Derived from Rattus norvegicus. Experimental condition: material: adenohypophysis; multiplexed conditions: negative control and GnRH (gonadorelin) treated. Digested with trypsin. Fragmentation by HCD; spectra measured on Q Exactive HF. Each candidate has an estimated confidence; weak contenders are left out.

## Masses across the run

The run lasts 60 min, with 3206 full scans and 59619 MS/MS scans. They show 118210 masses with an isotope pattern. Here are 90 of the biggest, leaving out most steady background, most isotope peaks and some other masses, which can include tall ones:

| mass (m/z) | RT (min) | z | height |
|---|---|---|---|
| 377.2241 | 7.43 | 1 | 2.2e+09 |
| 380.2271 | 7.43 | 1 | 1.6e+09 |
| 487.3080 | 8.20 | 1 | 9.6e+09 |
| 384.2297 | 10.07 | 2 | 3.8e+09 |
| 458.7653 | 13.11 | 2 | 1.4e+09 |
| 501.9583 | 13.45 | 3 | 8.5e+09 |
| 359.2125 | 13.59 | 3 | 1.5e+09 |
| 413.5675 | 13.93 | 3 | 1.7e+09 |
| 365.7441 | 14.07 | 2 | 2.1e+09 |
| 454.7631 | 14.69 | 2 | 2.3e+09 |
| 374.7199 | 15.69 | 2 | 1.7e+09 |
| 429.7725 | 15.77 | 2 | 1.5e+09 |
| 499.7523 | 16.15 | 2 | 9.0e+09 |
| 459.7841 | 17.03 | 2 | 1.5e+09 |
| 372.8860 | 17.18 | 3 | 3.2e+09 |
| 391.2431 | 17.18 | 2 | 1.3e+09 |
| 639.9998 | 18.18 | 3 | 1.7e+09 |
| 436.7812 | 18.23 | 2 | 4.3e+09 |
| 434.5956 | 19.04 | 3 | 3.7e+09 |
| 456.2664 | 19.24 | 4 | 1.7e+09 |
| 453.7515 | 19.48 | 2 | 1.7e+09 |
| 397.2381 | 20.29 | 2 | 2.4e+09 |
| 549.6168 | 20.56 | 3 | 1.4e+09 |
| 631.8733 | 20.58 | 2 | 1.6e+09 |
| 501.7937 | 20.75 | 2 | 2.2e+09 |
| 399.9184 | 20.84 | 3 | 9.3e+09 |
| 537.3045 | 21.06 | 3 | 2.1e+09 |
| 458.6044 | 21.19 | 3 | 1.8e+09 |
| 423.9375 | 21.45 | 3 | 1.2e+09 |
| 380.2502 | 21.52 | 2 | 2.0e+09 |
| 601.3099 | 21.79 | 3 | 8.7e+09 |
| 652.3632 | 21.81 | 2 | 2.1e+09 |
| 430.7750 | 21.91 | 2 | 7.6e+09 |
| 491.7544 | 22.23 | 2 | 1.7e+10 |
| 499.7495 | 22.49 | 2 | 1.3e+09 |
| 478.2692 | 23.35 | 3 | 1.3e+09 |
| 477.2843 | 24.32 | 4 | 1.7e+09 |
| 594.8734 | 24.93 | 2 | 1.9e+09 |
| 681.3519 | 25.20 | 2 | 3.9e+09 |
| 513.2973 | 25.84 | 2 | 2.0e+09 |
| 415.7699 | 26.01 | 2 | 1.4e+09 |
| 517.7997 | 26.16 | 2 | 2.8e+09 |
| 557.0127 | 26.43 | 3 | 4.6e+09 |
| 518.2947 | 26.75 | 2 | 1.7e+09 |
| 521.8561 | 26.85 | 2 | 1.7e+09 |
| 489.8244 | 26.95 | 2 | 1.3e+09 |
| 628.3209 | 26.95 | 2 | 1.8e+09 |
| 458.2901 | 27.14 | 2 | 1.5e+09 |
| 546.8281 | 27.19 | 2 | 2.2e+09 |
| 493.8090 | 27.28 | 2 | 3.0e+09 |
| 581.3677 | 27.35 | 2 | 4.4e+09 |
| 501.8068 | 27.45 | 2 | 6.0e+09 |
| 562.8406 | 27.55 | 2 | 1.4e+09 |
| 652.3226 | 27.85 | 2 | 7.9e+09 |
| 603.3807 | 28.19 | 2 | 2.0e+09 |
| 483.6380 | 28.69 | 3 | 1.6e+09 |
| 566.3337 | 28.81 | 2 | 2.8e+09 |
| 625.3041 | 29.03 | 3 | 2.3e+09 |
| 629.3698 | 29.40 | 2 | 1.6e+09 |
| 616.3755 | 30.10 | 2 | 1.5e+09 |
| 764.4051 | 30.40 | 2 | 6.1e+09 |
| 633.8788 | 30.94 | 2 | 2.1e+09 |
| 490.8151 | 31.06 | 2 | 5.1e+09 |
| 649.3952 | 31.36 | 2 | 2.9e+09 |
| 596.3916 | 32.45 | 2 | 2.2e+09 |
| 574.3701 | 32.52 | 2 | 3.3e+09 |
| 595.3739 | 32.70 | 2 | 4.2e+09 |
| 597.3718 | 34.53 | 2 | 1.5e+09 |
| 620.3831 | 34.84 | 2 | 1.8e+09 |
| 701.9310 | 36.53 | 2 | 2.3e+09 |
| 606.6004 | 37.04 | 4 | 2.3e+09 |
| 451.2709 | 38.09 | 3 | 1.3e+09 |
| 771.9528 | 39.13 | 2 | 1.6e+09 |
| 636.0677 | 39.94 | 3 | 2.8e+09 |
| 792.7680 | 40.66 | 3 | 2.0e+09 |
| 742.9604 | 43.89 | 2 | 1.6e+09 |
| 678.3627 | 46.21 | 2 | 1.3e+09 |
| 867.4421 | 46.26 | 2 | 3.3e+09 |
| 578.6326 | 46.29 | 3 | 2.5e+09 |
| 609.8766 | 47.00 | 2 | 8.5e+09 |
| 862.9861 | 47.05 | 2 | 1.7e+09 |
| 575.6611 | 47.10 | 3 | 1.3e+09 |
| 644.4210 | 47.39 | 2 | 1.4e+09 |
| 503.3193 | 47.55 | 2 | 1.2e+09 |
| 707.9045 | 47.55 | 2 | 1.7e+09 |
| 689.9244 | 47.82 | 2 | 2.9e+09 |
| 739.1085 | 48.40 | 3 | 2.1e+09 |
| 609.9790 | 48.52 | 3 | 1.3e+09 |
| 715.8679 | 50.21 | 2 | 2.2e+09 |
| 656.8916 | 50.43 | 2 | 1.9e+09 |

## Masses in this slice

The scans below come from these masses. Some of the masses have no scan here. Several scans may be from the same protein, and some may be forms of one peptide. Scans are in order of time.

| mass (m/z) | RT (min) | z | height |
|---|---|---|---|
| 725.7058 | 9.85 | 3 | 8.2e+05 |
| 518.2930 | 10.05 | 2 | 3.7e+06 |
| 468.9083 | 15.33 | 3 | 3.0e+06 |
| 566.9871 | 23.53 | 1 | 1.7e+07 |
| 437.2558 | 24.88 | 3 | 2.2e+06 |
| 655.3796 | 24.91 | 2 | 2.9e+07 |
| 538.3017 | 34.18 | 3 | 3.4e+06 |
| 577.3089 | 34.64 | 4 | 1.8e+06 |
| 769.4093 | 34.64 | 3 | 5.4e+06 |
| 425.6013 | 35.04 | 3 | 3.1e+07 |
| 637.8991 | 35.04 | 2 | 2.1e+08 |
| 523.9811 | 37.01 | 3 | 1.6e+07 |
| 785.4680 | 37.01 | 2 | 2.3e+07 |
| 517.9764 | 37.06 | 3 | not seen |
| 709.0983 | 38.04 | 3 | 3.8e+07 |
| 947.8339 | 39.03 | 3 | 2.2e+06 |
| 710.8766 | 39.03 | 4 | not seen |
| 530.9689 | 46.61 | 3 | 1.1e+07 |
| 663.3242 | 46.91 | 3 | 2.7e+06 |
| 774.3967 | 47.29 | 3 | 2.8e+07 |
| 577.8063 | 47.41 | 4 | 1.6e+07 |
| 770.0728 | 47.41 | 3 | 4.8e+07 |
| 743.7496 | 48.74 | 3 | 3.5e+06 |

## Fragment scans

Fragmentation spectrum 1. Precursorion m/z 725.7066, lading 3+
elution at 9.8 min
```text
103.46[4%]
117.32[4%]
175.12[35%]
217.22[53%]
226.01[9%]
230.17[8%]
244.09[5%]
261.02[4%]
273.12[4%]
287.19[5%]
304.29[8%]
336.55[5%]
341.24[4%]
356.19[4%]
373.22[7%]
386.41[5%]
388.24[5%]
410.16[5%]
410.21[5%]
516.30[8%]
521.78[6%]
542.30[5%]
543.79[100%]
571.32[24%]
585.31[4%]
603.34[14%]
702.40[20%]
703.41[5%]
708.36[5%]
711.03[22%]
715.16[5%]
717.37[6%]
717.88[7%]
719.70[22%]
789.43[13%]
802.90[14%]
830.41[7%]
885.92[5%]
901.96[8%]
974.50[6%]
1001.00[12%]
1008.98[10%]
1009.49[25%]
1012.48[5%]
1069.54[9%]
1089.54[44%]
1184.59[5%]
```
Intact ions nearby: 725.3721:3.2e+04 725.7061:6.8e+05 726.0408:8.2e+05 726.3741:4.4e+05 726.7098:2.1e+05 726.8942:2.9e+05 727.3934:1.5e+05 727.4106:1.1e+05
Peak assignments: 175.12: y1 | 230.17: intact tag | 244.09: int QD | 287.19: b1 | 356.19: y3-NH3 | 373.22: y3 | 388.24: b2 | 516.30: b3 | 543.79: y10^2+ | 571.32: y5 | 585.31: b4-H2O | 603.34: b4 | 702.40: b5 | 719.70: prec-H2O^3+ | 789.43: b6 | 802.90: b14^2+ | 830.41: y16^2+ | 885.92: y17-NH3^2+ | 901.96: b16^2+ | 974.50: b8 | 1001.00: b18^2+ | 1069.54: y10-NH3 | 1089.54: b9
Best candidate: (tmt)-GTQSVSGQDGSSQRPTPTR
Confidence: 99%
Lower-ranked matches: none in contention
Protein: Filamin-A-interacting protein 1 (Filip1, Q8K4T4)

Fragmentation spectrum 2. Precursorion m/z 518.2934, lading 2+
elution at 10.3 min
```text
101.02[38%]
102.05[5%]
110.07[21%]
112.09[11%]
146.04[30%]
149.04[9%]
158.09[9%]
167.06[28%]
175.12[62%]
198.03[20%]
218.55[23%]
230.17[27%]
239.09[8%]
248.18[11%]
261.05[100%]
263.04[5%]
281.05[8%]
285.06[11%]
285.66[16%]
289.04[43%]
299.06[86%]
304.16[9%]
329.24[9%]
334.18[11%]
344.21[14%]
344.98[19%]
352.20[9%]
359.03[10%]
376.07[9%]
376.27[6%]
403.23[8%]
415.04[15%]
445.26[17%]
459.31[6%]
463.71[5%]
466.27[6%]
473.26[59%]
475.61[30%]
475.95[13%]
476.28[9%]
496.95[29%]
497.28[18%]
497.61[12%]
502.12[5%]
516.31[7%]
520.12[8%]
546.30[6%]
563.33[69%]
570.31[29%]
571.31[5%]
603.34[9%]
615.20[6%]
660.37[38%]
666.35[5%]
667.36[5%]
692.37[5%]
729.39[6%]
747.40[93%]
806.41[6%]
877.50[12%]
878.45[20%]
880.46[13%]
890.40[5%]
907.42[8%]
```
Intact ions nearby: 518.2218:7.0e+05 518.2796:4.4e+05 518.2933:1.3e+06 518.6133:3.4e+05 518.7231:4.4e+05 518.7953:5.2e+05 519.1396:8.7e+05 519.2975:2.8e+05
Peak assignments: 102.05: immonium E | 112.09: immonium R-NH3 | 158.09: y1-NH3 | 175.12: y1 | 230.17: intact tag | 344.21: b1 | 352.20: y3-NH3 | 445.26: a2 | 466.27: y4 | 473.26: b2 | 546.30: y5-NH3 | 563.33: y5 | 570.31: b3 | 667.36: b4 | 692.37: y6
Best candidate: (tmt)-NEPPPPR
Confidence: 98%
Lower-ranked matches: none in contention
Protein: SAFB-like transcription modulator (Sltm, A0A0G2K904)

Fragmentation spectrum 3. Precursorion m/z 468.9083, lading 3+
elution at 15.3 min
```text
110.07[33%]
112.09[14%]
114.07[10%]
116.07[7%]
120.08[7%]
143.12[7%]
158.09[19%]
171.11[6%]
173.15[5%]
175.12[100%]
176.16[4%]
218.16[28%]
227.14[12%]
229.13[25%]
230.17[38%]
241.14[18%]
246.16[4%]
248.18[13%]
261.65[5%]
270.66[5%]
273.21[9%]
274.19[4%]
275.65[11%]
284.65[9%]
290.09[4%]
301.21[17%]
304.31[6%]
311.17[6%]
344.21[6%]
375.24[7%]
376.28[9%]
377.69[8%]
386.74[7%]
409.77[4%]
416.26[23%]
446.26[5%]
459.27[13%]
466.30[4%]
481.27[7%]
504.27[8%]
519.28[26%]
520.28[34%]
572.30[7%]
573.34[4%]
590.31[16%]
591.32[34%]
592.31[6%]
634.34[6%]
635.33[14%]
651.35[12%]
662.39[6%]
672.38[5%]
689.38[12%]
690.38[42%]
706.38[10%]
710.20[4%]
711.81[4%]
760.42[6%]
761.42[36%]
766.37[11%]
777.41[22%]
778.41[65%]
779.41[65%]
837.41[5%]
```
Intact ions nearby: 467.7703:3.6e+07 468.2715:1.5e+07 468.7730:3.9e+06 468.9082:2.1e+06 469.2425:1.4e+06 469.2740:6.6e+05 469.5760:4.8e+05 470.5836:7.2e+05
Peak assignments: 110.07: immonium H | 112.09: immonium R-NH3 | 120.08: immonium F | 158.09: y1-NH3 | 175.12: y1 | 230.17: intact tag | 241.14: b2^2+ | 274.19: y2 | 275.65: b3-H2O^2+ | 284.65: b3^2+ | 311.17: b4-H2O^2+ | 344.21: b1 | 375.24: y3 | 377.69: b5^2+ | 481.27: b2 | 504.27: y4 | 651.35: y5 | 766.37: y6 | 837.41: y7
Best candidate: (tmt)-NHSADFETVR
Confidence: 99%
Lower-ranked matches: none in contention
Protein: Actin-related protein 2 (Actr2, Q5M7U6)

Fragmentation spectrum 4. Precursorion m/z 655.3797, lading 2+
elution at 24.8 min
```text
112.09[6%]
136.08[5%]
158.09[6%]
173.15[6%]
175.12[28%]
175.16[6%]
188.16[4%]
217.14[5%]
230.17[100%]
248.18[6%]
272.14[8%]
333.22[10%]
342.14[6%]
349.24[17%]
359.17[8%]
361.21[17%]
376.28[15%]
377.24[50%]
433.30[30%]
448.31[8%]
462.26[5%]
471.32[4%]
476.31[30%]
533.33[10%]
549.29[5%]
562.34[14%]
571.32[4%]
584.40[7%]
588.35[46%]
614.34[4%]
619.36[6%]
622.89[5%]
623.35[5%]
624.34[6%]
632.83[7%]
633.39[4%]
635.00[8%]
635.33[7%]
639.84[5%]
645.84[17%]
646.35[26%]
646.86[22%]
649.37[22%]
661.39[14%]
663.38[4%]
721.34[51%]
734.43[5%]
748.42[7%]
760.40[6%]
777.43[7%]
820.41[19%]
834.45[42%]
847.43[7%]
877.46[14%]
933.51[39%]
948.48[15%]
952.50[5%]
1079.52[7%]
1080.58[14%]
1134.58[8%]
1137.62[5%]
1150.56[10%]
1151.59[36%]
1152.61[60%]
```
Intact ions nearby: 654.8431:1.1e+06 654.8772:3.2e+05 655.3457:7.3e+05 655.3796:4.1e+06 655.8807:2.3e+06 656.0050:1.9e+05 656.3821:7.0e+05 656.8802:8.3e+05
Peak assignments: 230.17: intact tag | 349.24: a1 | 376.28: y1 | 377.24: b1 | 433.30: y2 | 448.31: a2 | 476.31: b2 | 533.33: b3 | 562.34: y3 | 646.86: prec-NH3^2+ | 649.37: y4 | 661.39: b4 | 748.42: b5 | 760.40: y5-NH3 | 777.43: y5 | 834.45: y6 | 877.46: b6 | 933.51: y7
Best candidate: (tmt)-FVGQSEGK(tmt)
Confidence: 99%
Lower-ranked matches: none in contention
Protein: SAFB-like transcription modulator (Sltm, A0A0G2K904)
Further peaks fit a co-eluting peptide: (tmt)-MTSGDVLSNR [z=2] - 175.12: y1 | 462.26: b2 | 549.29: b3 | 588.35: y5 | 721.34: b5 | 820.41: b6 | 847.43: y8 | 948.48: y9

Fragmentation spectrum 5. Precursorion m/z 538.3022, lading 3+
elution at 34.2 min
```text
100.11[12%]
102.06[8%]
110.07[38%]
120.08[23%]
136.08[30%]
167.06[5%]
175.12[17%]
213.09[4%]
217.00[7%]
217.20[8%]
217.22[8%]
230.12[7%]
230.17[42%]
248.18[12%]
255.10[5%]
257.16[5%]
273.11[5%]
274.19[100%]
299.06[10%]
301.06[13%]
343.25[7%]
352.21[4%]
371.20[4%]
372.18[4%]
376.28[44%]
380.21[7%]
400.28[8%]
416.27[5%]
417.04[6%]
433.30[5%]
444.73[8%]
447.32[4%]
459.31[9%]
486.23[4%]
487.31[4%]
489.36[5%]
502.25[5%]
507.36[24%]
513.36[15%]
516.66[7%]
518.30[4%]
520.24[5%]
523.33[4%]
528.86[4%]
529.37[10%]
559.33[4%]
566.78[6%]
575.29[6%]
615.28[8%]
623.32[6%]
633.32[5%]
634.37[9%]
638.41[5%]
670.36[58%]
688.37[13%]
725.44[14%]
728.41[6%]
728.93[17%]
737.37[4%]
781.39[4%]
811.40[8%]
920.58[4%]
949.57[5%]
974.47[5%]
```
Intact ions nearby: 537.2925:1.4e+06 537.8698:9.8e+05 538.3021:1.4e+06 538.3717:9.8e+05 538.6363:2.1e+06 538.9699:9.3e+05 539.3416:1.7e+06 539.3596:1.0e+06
Peak assignments: 102.06: immonium E | 175.12: y1 | 230.17: intact tag | 257.16: y2-NH3 | 274.19: y2 | 343.25: b1 | 371.20: y3-H2O | 380.21: y6^2+ | 400.28: b2 | 444.73: y7^2+ | 486.23: int DRVD | 513.36: b3 | 670.36: b10^2+ | 725.44: b5
Best candidate: (tmt)-LGLPDEDRVDVR
Confidence: 99%
Lower-ranked matches: none in contention
Protein: Chloride channel CLIC-like protein 1 (Clcc1, Q9WU61)

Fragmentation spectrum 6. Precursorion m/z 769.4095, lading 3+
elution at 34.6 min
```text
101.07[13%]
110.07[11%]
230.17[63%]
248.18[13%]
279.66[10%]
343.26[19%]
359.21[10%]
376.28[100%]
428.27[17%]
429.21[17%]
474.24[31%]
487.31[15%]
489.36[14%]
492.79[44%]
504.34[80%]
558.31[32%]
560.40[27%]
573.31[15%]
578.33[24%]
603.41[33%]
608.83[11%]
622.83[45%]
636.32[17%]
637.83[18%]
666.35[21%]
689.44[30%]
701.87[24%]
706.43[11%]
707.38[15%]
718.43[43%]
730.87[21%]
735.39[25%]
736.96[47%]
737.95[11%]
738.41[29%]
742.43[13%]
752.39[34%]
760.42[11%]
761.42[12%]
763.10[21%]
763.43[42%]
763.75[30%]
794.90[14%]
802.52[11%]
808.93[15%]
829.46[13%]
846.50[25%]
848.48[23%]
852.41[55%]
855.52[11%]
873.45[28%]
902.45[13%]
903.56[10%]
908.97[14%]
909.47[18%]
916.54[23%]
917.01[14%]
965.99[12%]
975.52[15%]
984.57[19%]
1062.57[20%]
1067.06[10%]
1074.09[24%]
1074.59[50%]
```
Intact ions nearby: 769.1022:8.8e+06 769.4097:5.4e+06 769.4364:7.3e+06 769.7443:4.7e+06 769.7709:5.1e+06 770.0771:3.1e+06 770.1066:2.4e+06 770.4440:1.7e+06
Peak assignments: 101.07: immonium Q | 230.17: intact tag | 279.66: b3^2+ | 376.28: y1 | 428.27: b6^2+ | 487.31: y2-NH3 | 492.79: b7^2+ | 504.34: y2 | 558.31: b3 | 603.41: y3 | 622.83: b9^2+ | 666.35: b10^2+ | 718.43: y4 | 730.87: b11^2+ | 742.43: b5 | 794.90: b12^2+ | 829.46: y5-NH3 | 846.50: y5 | 852.41: b13^2+ | 855.52: b6 | 965.99: b15^2+ | 975.52: y6 | 984.57: b7 | 1062.57: y7
Best candidate: (tmt)-RGDALIEMESEQDVQK(tmt)
Confidence: 99%
Lower-ranked matches: none in contention
Protein: G-rich sequence factor 1 (Grsf1, A0A8I6G4I5)

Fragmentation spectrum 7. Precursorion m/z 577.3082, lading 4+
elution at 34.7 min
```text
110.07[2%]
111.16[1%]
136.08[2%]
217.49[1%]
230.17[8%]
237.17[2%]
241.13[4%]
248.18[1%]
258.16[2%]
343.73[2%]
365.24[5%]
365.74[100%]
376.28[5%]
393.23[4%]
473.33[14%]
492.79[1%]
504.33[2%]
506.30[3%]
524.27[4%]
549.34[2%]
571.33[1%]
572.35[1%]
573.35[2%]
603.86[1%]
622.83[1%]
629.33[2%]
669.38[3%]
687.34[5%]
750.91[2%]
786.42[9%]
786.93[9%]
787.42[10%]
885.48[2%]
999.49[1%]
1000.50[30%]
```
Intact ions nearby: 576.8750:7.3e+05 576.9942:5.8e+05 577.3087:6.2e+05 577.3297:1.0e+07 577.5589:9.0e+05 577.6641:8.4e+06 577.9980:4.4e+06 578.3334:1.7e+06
Same neutral mass as scan 6, at another charge and at about the same time. Shared peaks include scan 6's b7^2+, b9^2+, y1 and y2.
Peak assignments: 230.17: intact tag | 376.28: y1 | 492.79: b7^2+ | 504.33: y2 | 622.83: b9^2+
Best candidate: (tmt)-RGDALIEMESEQDVQK(tmt)
Confidence: 90%
Lower-ranked matches: none in contention
Protein: G-rich sequence factor 1 (Grsf1, A0A8I6G4I5)

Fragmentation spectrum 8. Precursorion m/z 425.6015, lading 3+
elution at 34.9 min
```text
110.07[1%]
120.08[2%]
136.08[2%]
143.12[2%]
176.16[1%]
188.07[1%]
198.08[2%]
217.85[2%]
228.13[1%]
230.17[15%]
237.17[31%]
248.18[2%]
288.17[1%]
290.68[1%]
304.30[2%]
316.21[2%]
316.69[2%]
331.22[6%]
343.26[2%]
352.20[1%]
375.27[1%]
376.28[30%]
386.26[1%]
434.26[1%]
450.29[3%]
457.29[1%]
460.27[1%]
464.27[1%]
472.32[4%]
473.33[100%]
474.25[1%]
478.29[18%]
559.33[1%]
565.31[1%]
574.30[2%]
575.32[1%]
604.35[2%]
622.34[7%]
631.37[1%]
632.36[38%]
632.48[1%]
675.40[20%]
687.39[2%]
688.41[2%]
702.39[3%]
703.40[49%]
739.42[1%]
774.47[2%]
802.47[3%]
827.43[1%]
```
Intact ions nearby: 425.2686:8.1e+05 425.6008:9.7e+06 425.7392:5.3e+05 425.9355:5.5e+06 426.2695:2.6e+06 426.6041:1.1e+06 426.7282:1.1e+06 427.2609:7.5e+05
Peak assignments: 120.08: immonium F | 228.13: int GAV | 230.17: intact tag | 237.17: y2^2+ | 331.22: b1 | 376.28: y1 | 450.29: a2 | 473.33: y2 | 478.29: b2 | 632.36: b4 | 675.40: a5 | 703.40: b5 | 774.47: a6 | 802.47: b6
Best candidate: (tmt)-TFPGAVPK(tmt)
Confidence: 99%
Lower-ranked matches: none in contention
Protein: Lysosome-associated membrane glycoprotein 2 (Lamp2, P17046)

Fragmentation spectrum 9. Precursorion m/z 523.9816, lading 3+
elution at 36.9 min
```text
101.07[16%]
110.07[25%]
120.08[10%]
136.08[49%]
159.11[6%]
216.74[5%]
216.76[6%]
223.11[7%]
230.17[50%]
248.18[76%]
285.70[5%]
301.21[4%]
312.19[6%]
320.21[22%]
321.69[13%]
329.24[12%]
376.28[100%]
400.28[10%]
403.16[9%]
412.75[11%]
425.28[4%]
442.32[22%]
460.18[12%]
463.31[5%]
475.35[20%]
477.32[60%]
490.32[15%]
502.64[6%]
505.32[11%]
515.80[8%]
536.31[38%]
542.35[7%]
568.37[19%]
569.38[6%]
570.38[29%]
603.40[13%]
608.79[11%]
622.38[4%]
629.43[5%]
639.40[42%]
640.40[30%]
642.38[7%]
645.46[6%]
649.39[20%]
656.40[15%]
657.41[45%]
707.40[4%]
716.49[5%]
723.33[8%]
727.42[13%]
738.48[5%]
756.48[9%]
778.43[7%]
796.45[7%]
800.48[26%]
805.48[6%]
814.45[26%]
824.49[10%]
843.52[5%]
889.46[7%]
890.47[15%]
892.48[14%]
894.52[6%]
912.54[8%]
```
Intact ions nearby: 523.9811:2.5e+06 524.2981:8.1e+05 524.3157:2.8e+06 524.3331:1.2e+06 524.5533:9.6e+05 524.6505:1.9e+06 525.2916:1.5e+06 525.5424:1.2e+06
Peak assignments: 101.07: immonium Q | 136.08: immonium Y | 230.17: intact tag | 376.28: y1 | 442.32: b2 | 477.32: y2 | 570.38: b3 | 622.38: y3-H2O | 639.40: b4-H2O | 657.41: b4 | 727.42: y4 | 738.48: b5-H2O | 756.48: b5 | 796.45: y5-H2O | 814.45: y5 | 843.52: b6 | 912.54: b7-H2O
Best candidate: (tmt)-VIQSVSSYTK(tmt)
Confidence: 99%
Lower-ranked matches: none in contention
Protein: Auxilin (Dnajc6, A0A8I6AMT9)

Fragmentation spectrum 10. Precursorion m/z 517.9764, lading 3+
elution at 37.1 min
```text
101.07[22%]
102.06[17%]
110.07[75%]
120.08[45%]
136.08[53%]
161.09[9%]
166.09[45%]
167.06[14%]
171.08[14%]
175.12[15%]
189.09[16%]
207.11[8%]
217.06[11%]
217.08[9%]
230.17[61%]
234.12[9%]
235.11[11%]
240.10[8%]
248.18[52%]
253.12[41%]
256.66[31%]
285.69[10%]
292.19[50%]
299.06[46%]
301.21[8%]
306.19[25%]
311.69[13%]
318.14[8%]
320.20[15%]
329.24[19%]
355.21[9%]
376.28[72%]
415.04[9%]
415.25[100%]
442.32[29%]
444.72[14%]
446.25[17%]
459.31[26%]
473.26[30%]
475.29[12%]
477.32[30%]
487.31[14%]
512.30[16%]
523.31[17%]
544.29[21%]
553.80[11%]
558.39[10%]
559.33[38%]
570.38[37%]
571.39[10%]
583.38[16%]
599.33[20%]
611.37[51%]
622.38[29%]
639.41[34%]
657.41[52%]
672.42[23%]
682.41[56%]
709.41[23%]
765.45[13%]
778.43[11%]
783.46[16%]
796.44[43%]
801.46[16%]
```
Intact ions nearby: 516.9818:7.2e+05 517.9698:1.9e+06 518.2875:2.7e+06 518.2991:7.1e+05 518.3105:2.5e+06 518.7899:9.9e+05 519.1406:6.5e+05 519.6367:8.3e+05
Compared with scan 9, this peptide measures about 18.02 Da lighter. The peaks in common include scan 9's b2, b3, b4 and y1. Moved by the same mass: scan 9's y2 to 459.31, y4 to 709.41, y5 to 796.44.
Peak assignments: 101.07: immonium Q | 136.08: immonium Y | 230.17: intact tag | 311.69: y3^2+ | 329.24: b1 | 355.21: y4^2+ | 376.28: y1 | 442.32: b2 | 459.31: y2 | 512.30: prec-NH3^3+ | 570.38: b3 | 622.38: y3 | 639.41: b4-H2O | 657.41: b4 | 709.41: y4 | 778.43: y5-H2O | 796.44: y5
Best candidate: (tmt)-VIQSVSSYT(-h2o)K(tmt)
Confidence: 75%
Lower-ranked matches: (tmt)-VIQSVSS(-h2o)YTK(tmt) (prob. 10%); anything else (prob. 15%)
The fragments leave the site open.
Protein: Auxilin (Dnajc6, A0A8I6AMT9)

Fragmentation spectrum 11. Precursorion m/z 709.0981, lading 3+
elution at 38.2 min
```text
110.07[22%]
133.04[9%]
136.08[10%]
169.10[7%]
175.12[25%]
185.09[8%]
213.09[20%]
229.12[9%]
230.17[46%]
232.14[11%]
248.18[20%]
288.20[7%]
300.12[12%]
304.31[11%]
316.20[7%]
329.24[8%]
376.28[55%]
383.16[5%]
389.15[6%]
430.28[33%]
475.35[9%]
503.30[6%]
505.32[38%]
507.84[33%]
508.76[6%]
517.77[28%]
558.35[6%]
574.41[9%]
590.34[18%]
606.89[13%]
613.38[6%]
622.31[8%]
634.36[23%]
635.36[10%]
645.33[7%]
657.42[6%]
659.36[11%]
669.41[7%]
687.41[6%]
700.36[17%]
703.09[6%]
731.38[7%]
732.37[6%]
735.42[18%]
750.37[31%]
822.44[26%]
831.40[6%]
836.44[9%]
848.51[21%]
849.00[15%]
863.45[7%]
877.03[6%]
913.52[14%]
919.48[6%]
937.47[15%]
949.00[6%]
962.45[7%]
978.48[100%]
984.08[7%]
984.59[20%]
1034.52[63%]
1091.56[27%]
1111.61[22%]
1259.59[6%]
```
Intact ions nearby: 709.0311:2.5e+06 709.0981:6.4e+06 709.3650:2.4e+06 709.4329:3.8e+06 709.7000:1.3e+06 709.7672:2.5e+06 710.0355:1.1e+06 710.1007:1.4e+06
Peak assignments: 175.12: y1 | 230.17: intact tag | 430.28: b2 | 507.84: b5^2+ | 558.35: b3 | 606.89: b7^2+ | 657.42: b4 | 703.09: prec-H2O^3+ | 848.51: b12^2+ | 877.03: b13^2+ | 913.52: y9 | 1111.61: y11
Best candidate: (tmt)-SLQVK(tmt)PTPALSDGVVR
Confidence: 99%
Lower-ranked matches: none in contention
Protein: G-rich sequence factor 1 (Grsf1, A0A8I6G4I5)

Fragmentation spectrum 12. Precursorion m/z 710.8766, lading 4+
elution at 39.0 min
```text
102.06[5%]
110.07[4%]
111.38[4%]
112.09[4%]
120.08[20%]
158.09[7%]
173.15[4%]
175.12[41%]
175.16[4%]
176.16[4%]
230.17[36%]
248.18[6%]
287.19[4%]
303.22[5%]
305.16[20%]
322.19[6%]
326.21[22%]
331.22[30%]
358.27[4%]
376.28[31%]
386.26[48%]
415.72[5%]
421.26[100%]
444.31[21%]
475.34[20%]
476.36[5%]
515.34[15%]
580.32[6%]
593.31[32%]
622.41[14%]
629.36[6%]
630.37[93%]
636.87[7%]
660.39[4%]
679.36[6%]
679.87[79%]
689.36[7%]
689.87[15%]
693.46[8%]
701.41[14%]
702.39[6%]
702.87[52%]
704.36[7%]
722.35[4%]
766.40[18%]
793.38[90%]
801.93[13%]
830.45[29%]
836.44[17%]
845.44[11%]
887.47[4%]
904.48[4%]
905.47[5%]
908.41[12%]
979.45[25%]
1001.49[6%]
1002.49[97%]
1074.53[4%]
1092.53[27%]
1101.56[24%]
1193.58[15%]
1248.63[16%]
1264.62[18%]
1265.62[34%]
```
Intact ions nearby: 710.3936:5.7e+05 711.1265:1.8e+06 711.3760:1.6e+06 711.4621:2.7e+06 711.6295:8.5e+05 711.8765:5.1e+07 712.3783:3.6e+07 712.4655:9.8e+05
Peak assignments: 102.06: immonium E | 120.08: immonium F | 230.17: intact tag | 358.27: y1-H2O | 376.28: y1 | 475.34: y2 | 580.32: b6^2+ | 622.41: y3 | 636.87: b7^2+ | 766.40: b10^2+ | 801.93: b11^2+ | 836.44: b12-H2O^2+ | 845.44: b12^2+ | 1001.49: b15-NH3^2+ | 1074.53: b16^2+
Best candidate: (tmt)-K(tmt)QEADELSGDASVDDEAFVK(tmt)
Confidence: 90%
Lower-ranked matches: none in contention
Protein: SAFB-like transcription modulator (Sltm, A0A0G2K904)

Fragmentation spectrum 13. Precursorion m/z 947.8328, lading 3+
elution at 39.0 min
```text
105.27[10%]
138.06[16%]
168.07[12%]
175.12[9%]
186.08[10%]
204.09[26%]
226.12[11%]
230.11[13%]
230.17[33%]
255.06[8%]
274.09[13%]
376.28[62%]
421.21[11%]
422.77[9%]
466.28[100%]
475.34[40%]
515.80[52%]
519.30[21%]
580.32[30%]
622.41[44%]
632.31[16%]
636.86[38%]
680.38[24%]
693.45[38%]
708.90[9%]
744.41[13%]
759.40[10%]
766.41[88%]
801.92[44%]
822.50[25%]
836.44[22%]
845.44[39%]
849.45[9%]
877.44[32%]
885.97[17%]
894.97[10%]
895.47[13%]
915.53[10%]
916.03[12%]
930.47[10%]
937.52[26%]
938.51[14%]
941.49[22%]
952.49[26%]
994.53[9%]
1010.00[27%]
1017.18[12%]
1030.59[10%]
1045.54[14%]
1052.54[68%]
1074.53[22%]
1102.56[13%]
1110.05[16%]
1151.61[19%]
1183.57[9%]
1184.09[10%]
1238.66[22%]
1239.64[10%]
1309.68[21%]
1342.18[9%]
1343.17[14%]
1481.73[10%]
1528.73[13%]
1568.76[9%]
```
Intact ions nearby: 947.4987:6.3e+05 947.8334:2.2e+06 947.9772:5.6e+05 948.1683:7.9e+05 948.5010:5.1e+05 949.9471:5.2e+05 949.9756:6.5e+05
Peak assignments: 230.17: intact tag | 376.28: y1 | 422.77: b3^2+ | 475.34: y2 | 515.80: b5^2+ | 580.32: b6^2+ | 622.41: y3 | 636.86: b7^2+ | 680.38: b8^2+ | 693.45: y4 | 708.90: b9^2+ | 766.41: b10^2+ | 801.92: b11^2+ | 822.50: y5 | 836.44: b12-H2O^2+ | 845.44: b12^2+ | 885.97: b13-H2O^2+ | 894.97: b13^2+ | 895.47: b13^2+ M+1 | 937.52: y6 | 941.49: prec-H2O^3+ | 952.49: b14^2+ | 1010.00: b15^2+ | 1030.59: b5 | 1052.54: y7 | 1074.53: b16^2+ | 1110.05: b17^2+ | 1151.61: y8 | 1183.57: b18^2+ | 1238.66: y9 | 1309.68: y10 | 1481.73: y12 | 1568.76: y13
Best candidate: (tmt)-K(tmt)QEADELSGDASVDDEAFVK(tmt) picked at isotope +1
Confidence: 99%
Lower-ranked matches: none in contention
Protein: SAFB-like transcription modulator (Sltm, A0A0G2K904)

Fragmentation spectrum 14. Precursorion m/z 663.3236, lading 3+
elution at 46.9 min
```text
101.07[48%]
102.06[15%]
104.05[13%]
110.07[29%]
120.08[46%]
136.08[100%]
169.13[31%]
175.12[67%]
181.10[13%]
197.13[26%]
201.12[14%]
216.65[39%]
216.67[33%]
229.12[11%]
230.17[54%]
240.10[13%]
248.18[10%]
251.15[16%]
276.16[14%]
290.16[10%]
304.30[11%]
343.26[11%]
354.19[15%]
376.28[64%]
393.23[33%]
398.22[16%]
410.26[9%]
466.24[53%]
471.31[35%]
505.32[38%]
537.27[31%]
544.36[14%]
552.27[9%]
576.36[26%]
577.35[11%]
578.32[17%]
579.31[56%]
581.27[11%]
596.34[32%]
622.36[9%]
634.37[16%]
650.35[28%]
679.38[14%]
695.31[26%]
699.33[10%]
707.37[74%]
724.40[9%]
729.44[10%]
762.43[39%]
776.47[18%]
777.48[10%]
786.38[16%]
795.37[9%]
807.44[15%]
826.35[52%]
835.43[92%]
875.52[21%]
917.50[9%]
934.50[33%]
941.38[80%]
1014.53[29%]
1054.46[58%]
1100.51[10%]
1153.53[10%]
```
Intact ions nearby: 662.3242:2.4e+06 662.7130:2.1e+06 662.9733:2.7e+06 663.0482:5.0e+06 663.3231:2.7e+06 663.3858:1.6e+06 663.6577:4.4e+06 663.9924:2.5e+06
Peak assignments: 101.07: immonium Q | 104.05: immonium M | 136.08: immonium Y | 175.12: y1 | 201.12: int ID-CO | 229.12: int ID | 230.17: intact tag | 393.23: b1 | 466.24: y3 | 579.31: b2 | 581.27: y4 | 679.38: a3 | 695.31: y5 | 707.37: b3 | 807.44: a4 | 826.35: y6 | 835.43: b4 | 934.50: b5 | 941.38: y7 | 1054.46: y8 | 1153.53: y9
Best candidate: (tmt)-YWQQVIDMNDYQR
Confidence: 99%
Lower-ranked matches: none in contention
Protein: UDP-glucose 6-dehydrogenase (Ugdh, O70199)

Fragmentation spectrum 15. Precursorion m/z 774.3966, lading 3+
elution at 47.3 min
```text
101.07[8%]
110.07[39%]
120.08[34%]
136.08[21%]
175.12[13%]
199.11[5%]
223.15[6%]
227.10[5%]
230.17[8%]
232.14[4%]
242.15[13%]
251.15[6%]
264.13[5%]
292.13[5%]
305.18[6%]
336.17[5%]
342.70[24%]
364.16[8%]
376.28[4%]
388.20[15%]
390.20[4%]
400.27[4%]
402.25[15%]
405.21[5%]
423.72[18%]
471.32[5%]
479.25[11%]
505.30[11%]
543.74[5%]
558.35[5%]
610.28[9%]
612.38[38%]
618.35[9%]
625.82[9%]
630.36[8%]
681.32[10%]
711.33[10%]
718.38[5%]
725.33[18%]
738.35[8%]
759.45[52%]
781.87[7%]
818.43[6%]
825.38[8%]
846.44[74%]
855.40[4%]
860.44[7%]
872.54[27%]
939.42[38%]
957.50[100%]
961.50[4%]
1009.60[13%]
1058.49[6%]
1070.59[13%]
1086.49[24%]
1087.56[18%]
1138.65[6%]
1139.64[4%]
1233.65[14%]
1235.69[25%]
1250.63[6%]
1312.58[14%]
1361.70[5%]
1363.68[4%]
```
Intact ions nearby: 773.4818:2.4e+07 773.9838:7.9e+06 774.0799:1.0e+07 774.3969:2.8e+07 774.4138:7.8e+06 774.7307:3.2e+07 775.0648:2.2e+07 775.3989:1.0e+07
Peak assignments: 110.07: immonium H | 120.08: immonium F | 136.08: immonium Y | 175.12: y1 | 199.11: int PE-CO | 223.15: int HI-CO | 227.10: int PE | 230.17: intact tag | 232.14: y2 | 251.15: int HI | 292.13: int GYA | 364.16: int PEH | 505.30: y9^2+ | 610.28: b3 | 612.38: y6 | 618.35: y11^2+ | 681.32: b4 | 725.33: b11^2+ | 738.35: b5 | 759.45: y7 | 781.87: b12^2+ | 825.38: b6 | 855.40: b13^2+ | 872.54: y8 | 939.42: b7 | 1009.60: y9 | 1058.49: a8 | 1086.49: b8 | 1235.69: y11 | 1312.58: b10
Best candidate: (tmt)-C(cam)GYAGSNFPEHIFPALVGR
Confidence: 99%
Lower-ranked matches: none in contention
Protein: Actin-related protein 2 (Actr2, Q5M7U6)

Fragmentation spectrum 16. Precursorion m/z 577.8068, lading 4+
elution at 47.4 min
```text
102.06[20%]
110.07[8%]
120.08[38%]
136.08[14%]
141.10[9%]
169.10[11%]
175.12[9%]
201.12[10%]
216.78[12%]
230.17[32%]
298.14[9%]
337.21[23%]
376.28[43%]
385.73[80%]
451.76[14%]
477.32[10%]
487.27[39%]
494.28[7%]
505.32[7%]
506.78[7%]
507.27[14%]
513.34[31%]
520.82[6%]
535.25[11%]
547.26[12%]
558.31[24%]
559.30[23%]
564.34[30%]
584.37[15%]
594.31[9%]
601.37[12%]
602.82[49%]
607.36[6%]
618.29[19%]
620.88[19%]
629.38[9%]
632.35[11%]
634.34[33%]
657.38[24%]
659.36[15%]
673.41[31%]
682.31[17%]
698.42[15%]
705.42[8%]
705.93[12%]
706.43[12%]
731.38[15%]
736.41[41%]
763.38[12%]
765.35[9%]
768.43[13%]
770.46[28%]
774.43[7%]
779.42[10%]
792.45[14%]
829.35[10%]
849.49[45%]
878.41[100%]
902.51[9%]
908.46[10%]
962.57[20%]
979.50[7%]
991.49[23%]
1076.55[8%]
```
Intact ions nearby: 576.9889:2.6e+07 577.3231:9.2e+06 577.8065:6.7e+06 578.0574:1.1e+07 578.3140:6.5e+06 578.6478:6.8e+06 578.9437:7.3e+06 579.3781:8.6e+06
Peak assignments: 102.06: immonium E | 110.07: immonium H | 120.08: immonium F | 230.17: intact tag | 376.28: y1 | 451.76: y6^2+ | 487.27: b3 | 507.27: y7-NH3^2+ | 513.34: y2 | 559.30: y8^2+ | 584.37: y3 | 594.31: y9-NH3^2+ | 602.82: y9^2+ | 634.34: b4 | 659.36: y10^2+ | 698.42: y4 | 763.38: b5 | 878.41: b6 | 902.51: y6 | 991.49: b7
Best candidate: (tmt)-AADFEDLLSSQGFNAHK(tmt)
Confidence: 99%
Lower-ranked matches: none in contention
Protein: Auxilin (Dnajc6, A0A8I6AMT9)
Further peaks fit a co-eluting peptide: (tmt)-IFTNSLM(ox)FGTSDR [z=3] - 175.12: y1 | 535.25: y5 | 705.42: b4 | 792.45: b5 | 829.35: y7

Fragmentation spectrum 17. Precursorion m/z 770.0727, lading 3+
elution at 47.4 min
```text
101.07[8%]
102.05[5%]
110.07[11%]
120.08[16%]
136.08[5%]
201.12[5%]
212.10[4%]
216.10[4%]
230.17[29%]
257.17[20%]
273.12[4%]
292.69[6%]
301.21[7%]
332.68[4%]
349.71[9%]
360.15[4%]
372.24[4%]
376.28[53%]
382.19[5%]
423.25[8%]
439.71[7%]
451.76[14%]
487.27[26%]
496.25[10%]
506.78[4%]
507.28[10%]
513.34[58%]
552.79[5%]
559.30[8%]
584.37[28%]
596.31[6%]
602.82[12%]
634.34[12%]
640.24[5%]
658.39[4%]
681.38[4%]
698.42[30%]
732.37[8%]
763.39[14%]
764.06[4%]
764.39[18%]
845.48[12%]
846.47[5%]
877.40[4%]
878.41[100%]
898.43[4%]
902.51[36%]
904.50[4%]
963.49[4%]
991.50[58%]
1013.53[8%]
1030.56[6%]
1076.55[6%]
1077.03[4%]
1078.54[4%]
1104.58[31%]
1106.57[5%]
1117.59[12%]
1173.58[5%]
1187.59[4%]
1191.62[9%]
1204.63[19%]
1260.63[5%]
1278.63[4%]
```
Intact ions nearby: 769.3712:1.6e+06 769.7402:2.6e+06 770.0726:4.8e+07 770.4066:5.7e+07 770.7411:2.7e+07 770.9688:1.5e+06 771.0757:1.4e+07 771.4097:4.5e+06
The same neutral mass as scan 16, in a different charge state and at about the same time. Shared peaks include that scan's y1, y2, y3, y4, y6, y6^2+, y8^2+ and y9^2+.
Peak assignments: 101.07: immonium Q | 102.05: immonium E | 110.07: immonium H | 120.08: immonium F | 201.12: int LS | 216.10: int SQ | 230.17: intact tag | 257.17: y2^2+ | 273.12: int SQG | 292.69: y3^2+ | 301.21: b1 | 349.71: y4^2+ | 360.15: int SSQG | 372.24: b2 | 376.28: y1 | 423.25: y5^2+ | 451.76: y6^2+ | 487.27: b3 | 507.28: y7-NH3^2+ | 513.34: y2 | 559.30: y8^2+ | 584.37: y3 | 602.82: y9^2+ | 634.34: b4 | 698.42: y4 | 763.39: b5 | 764.39: prec-NH3^3+ | 845.48: y5 | 878.41: b6 | 902.51: y6 | 991.50: b7 | 1013.53: y7-NH3 | 1030.56: y7 | 1104.58: b8 | 1117.59: y8 | 1187.59: y9-NH3 | 1191.62: b9 | 1204.63: y9 | 1260.63: b10-H2O | 1278.63: b10
Best candidate: (tmt)-AADFEDLLSSQGFNAHK(tmt)
Confidence: 99%
Lower-ranked matches: none in contention
Protein: Auxilin (Dnajc6, A0A8I6AMT9)

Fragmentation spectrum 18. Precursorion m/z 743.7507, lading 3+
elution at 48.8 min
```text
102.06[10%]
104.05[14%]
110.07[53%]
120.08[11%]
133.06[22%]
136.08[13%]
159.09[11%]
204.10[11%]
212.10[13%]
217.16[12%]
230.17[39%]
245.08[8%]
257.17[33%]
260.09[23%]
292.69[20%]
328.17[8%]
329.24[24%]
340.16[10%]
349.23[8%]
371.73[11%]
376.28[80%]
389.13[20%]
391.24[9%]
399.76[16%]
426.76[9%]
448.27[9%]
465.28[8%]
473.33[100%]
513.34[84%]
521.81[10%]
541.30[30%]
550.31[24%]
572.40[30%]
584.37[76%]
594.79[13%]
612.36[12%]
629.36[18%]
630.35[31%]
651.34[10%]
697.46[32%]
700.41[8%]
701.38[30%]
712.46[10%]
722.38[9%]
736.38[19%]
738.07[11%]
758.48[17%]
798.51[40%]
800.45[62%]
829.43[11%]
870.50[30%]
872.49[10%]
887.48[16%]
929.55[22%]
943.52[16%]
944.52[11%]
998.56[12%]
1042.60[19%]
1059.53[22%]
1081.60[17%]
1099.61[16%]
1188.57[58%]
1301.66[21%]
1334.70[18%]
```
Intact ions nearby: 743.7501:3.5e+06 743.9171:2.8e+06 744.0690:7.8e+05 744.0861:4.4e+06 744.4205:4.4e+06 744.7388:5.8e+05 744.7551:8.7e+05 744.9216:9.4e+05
Peak assignments: 102.06: immonium E | 110.07: immonium H | 136.08: immonium Y | 159.09: immonium W | 230.17: intact tag | 376.28: y1 | 448.27: y5^2+ | 473.33: y2 | 572.40: y3 | 712.46: b5 | 736.38: b11^2+ | 738.07: prec-NH3^3+ | 758.48: y4 | 829.43: b12^2+ | 872.49: b6 | 943.52: b7 | 1042.60: b8 | 1334.70: b10
Best candidate: (tmt)-AVQALC(cam)AVYEHWVPK(tmt)
Confidence: 98%
Lower-ranked matches: none in contention
Protein: UDP-glucose 6-dehydrogenase (Ugdh, O70199)

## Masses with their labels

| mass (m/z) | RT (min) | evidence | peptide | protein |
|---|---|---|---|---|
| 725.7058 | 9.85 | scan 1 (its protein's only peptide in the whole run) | (tmt)-GTQSVSGQDGSSQRPTPTR | Filip1 (rests on one peptide) |
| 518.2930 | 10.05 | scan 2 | (tmt)-NEPPPPR | Sltm |
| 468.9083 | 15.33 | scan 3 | (tmt)-NHSADFETVR | Actr2 |
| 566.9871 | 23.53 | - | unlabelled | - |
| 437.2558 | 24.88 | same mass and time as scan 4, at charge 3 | (tmt)-FVGQSEGK(tmt) | Sltm |
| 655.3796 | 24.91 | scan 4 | (tmt)-FVGQSEGK(tmt) | Sltm |
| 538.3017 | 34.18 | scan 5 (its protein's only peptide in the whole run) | (tmt)-LGLPDEDRVDVR | Clcc1 (rests on one peptide) |
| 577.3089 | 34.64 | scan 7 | (tmt)-RGDALIEMESEQDVQK(tmt) | Grsf1 |
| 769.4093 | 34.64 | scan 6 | (tmt)-RGDALIEMESEQDVQK(tmt) | Grsf1 |
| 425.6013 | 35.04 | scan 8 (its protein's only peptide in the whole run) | (tmt)-TFPGAVPK(tmt) | Lamp2 (rests on one peptide) |
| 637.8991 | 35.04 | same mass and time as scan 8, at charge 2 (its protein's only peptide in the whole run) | (tmt)-TFPGAVPK(tmt) | Lamp2 (rests on one peptide) |
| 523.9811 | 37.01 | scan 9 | (tmt)-VIQSVSSYTK(tmt) | Dnajc6 |
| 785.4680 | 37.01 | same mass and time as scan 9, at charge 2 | (tmt)-VIQSVSSYTK(tmt) | Dnajc6 |
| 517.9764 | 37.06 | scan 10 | (tmt)-VIQSVSSYT(-h2o)K(tmt) (site uncertain) | Dnajc6 |
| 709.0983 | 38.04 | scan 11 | (tmt)-SLQVK(tmt)PTPALSDGVVR | Grsf1 |
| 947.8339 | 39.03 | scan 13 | (tmt)-K(tmt)QEADELSGDASVDDEAFVK(tmt) picked at isotope +1 | Sltm |
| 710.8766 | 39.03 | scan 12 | (tmt)-K(tmt)QEADELSGDASVDDEAFVK(tmt) | Sltm |
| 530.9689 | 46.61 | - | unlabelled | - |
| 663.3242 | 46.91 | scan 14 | (tmt)-YWQQVIDMNDYQR | Ugdh |
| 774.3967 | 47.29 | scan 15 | (tmt)-C(cam)GYAGSNFPEHIFPALVGR | Actr2 |
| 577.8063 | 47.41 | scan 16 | (tmt)-AADFEDLLSSQGFNAHK(tmt) | Dnajc6 |
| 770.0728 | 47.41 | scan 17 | (tmt)-AADFEDLLSSQGFNAHK(tmt) | Dnajc6 |
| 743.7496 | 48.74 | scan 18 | (tmt)-AVQALC(cam)AVYEHWVPK(tmt) | Ugdh |

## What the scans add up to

- Scans 2, 4, 12 and 13: 3 peptides of SAFB-like transcription modulator (Sltm, A0A0G2K904). These scans cover residues 88-107, 796-803 and 829-835 of its 1034 residues.
- Scans 3 and 15: 2 peptides of Actin-related protein 2 (Actr2, Q5M7U6). These scans cover residues 20-38 and 205-214 of its 394 residues.
- Scans 6, 7 and 11: 2 peptides of G-rich sequence factor 1 (Grsf1, A0A8I6G4I5). These scans cover residues 338-353 and 383-398 of its 625 residues.
- Scans 9, 10, 16 and 17: 2 peptides of Auxilin (Dnajc6, A0A8I6AMT9). These scans cover residues 107-116 and 834-850 of its 968 residues.
- Scans 14 and 18: 2 peptides of UDP-glucose 6-dehydrogenase (Ugdh, O70199). These scans cover residues 191-205 and 299-311 of its 493 residues.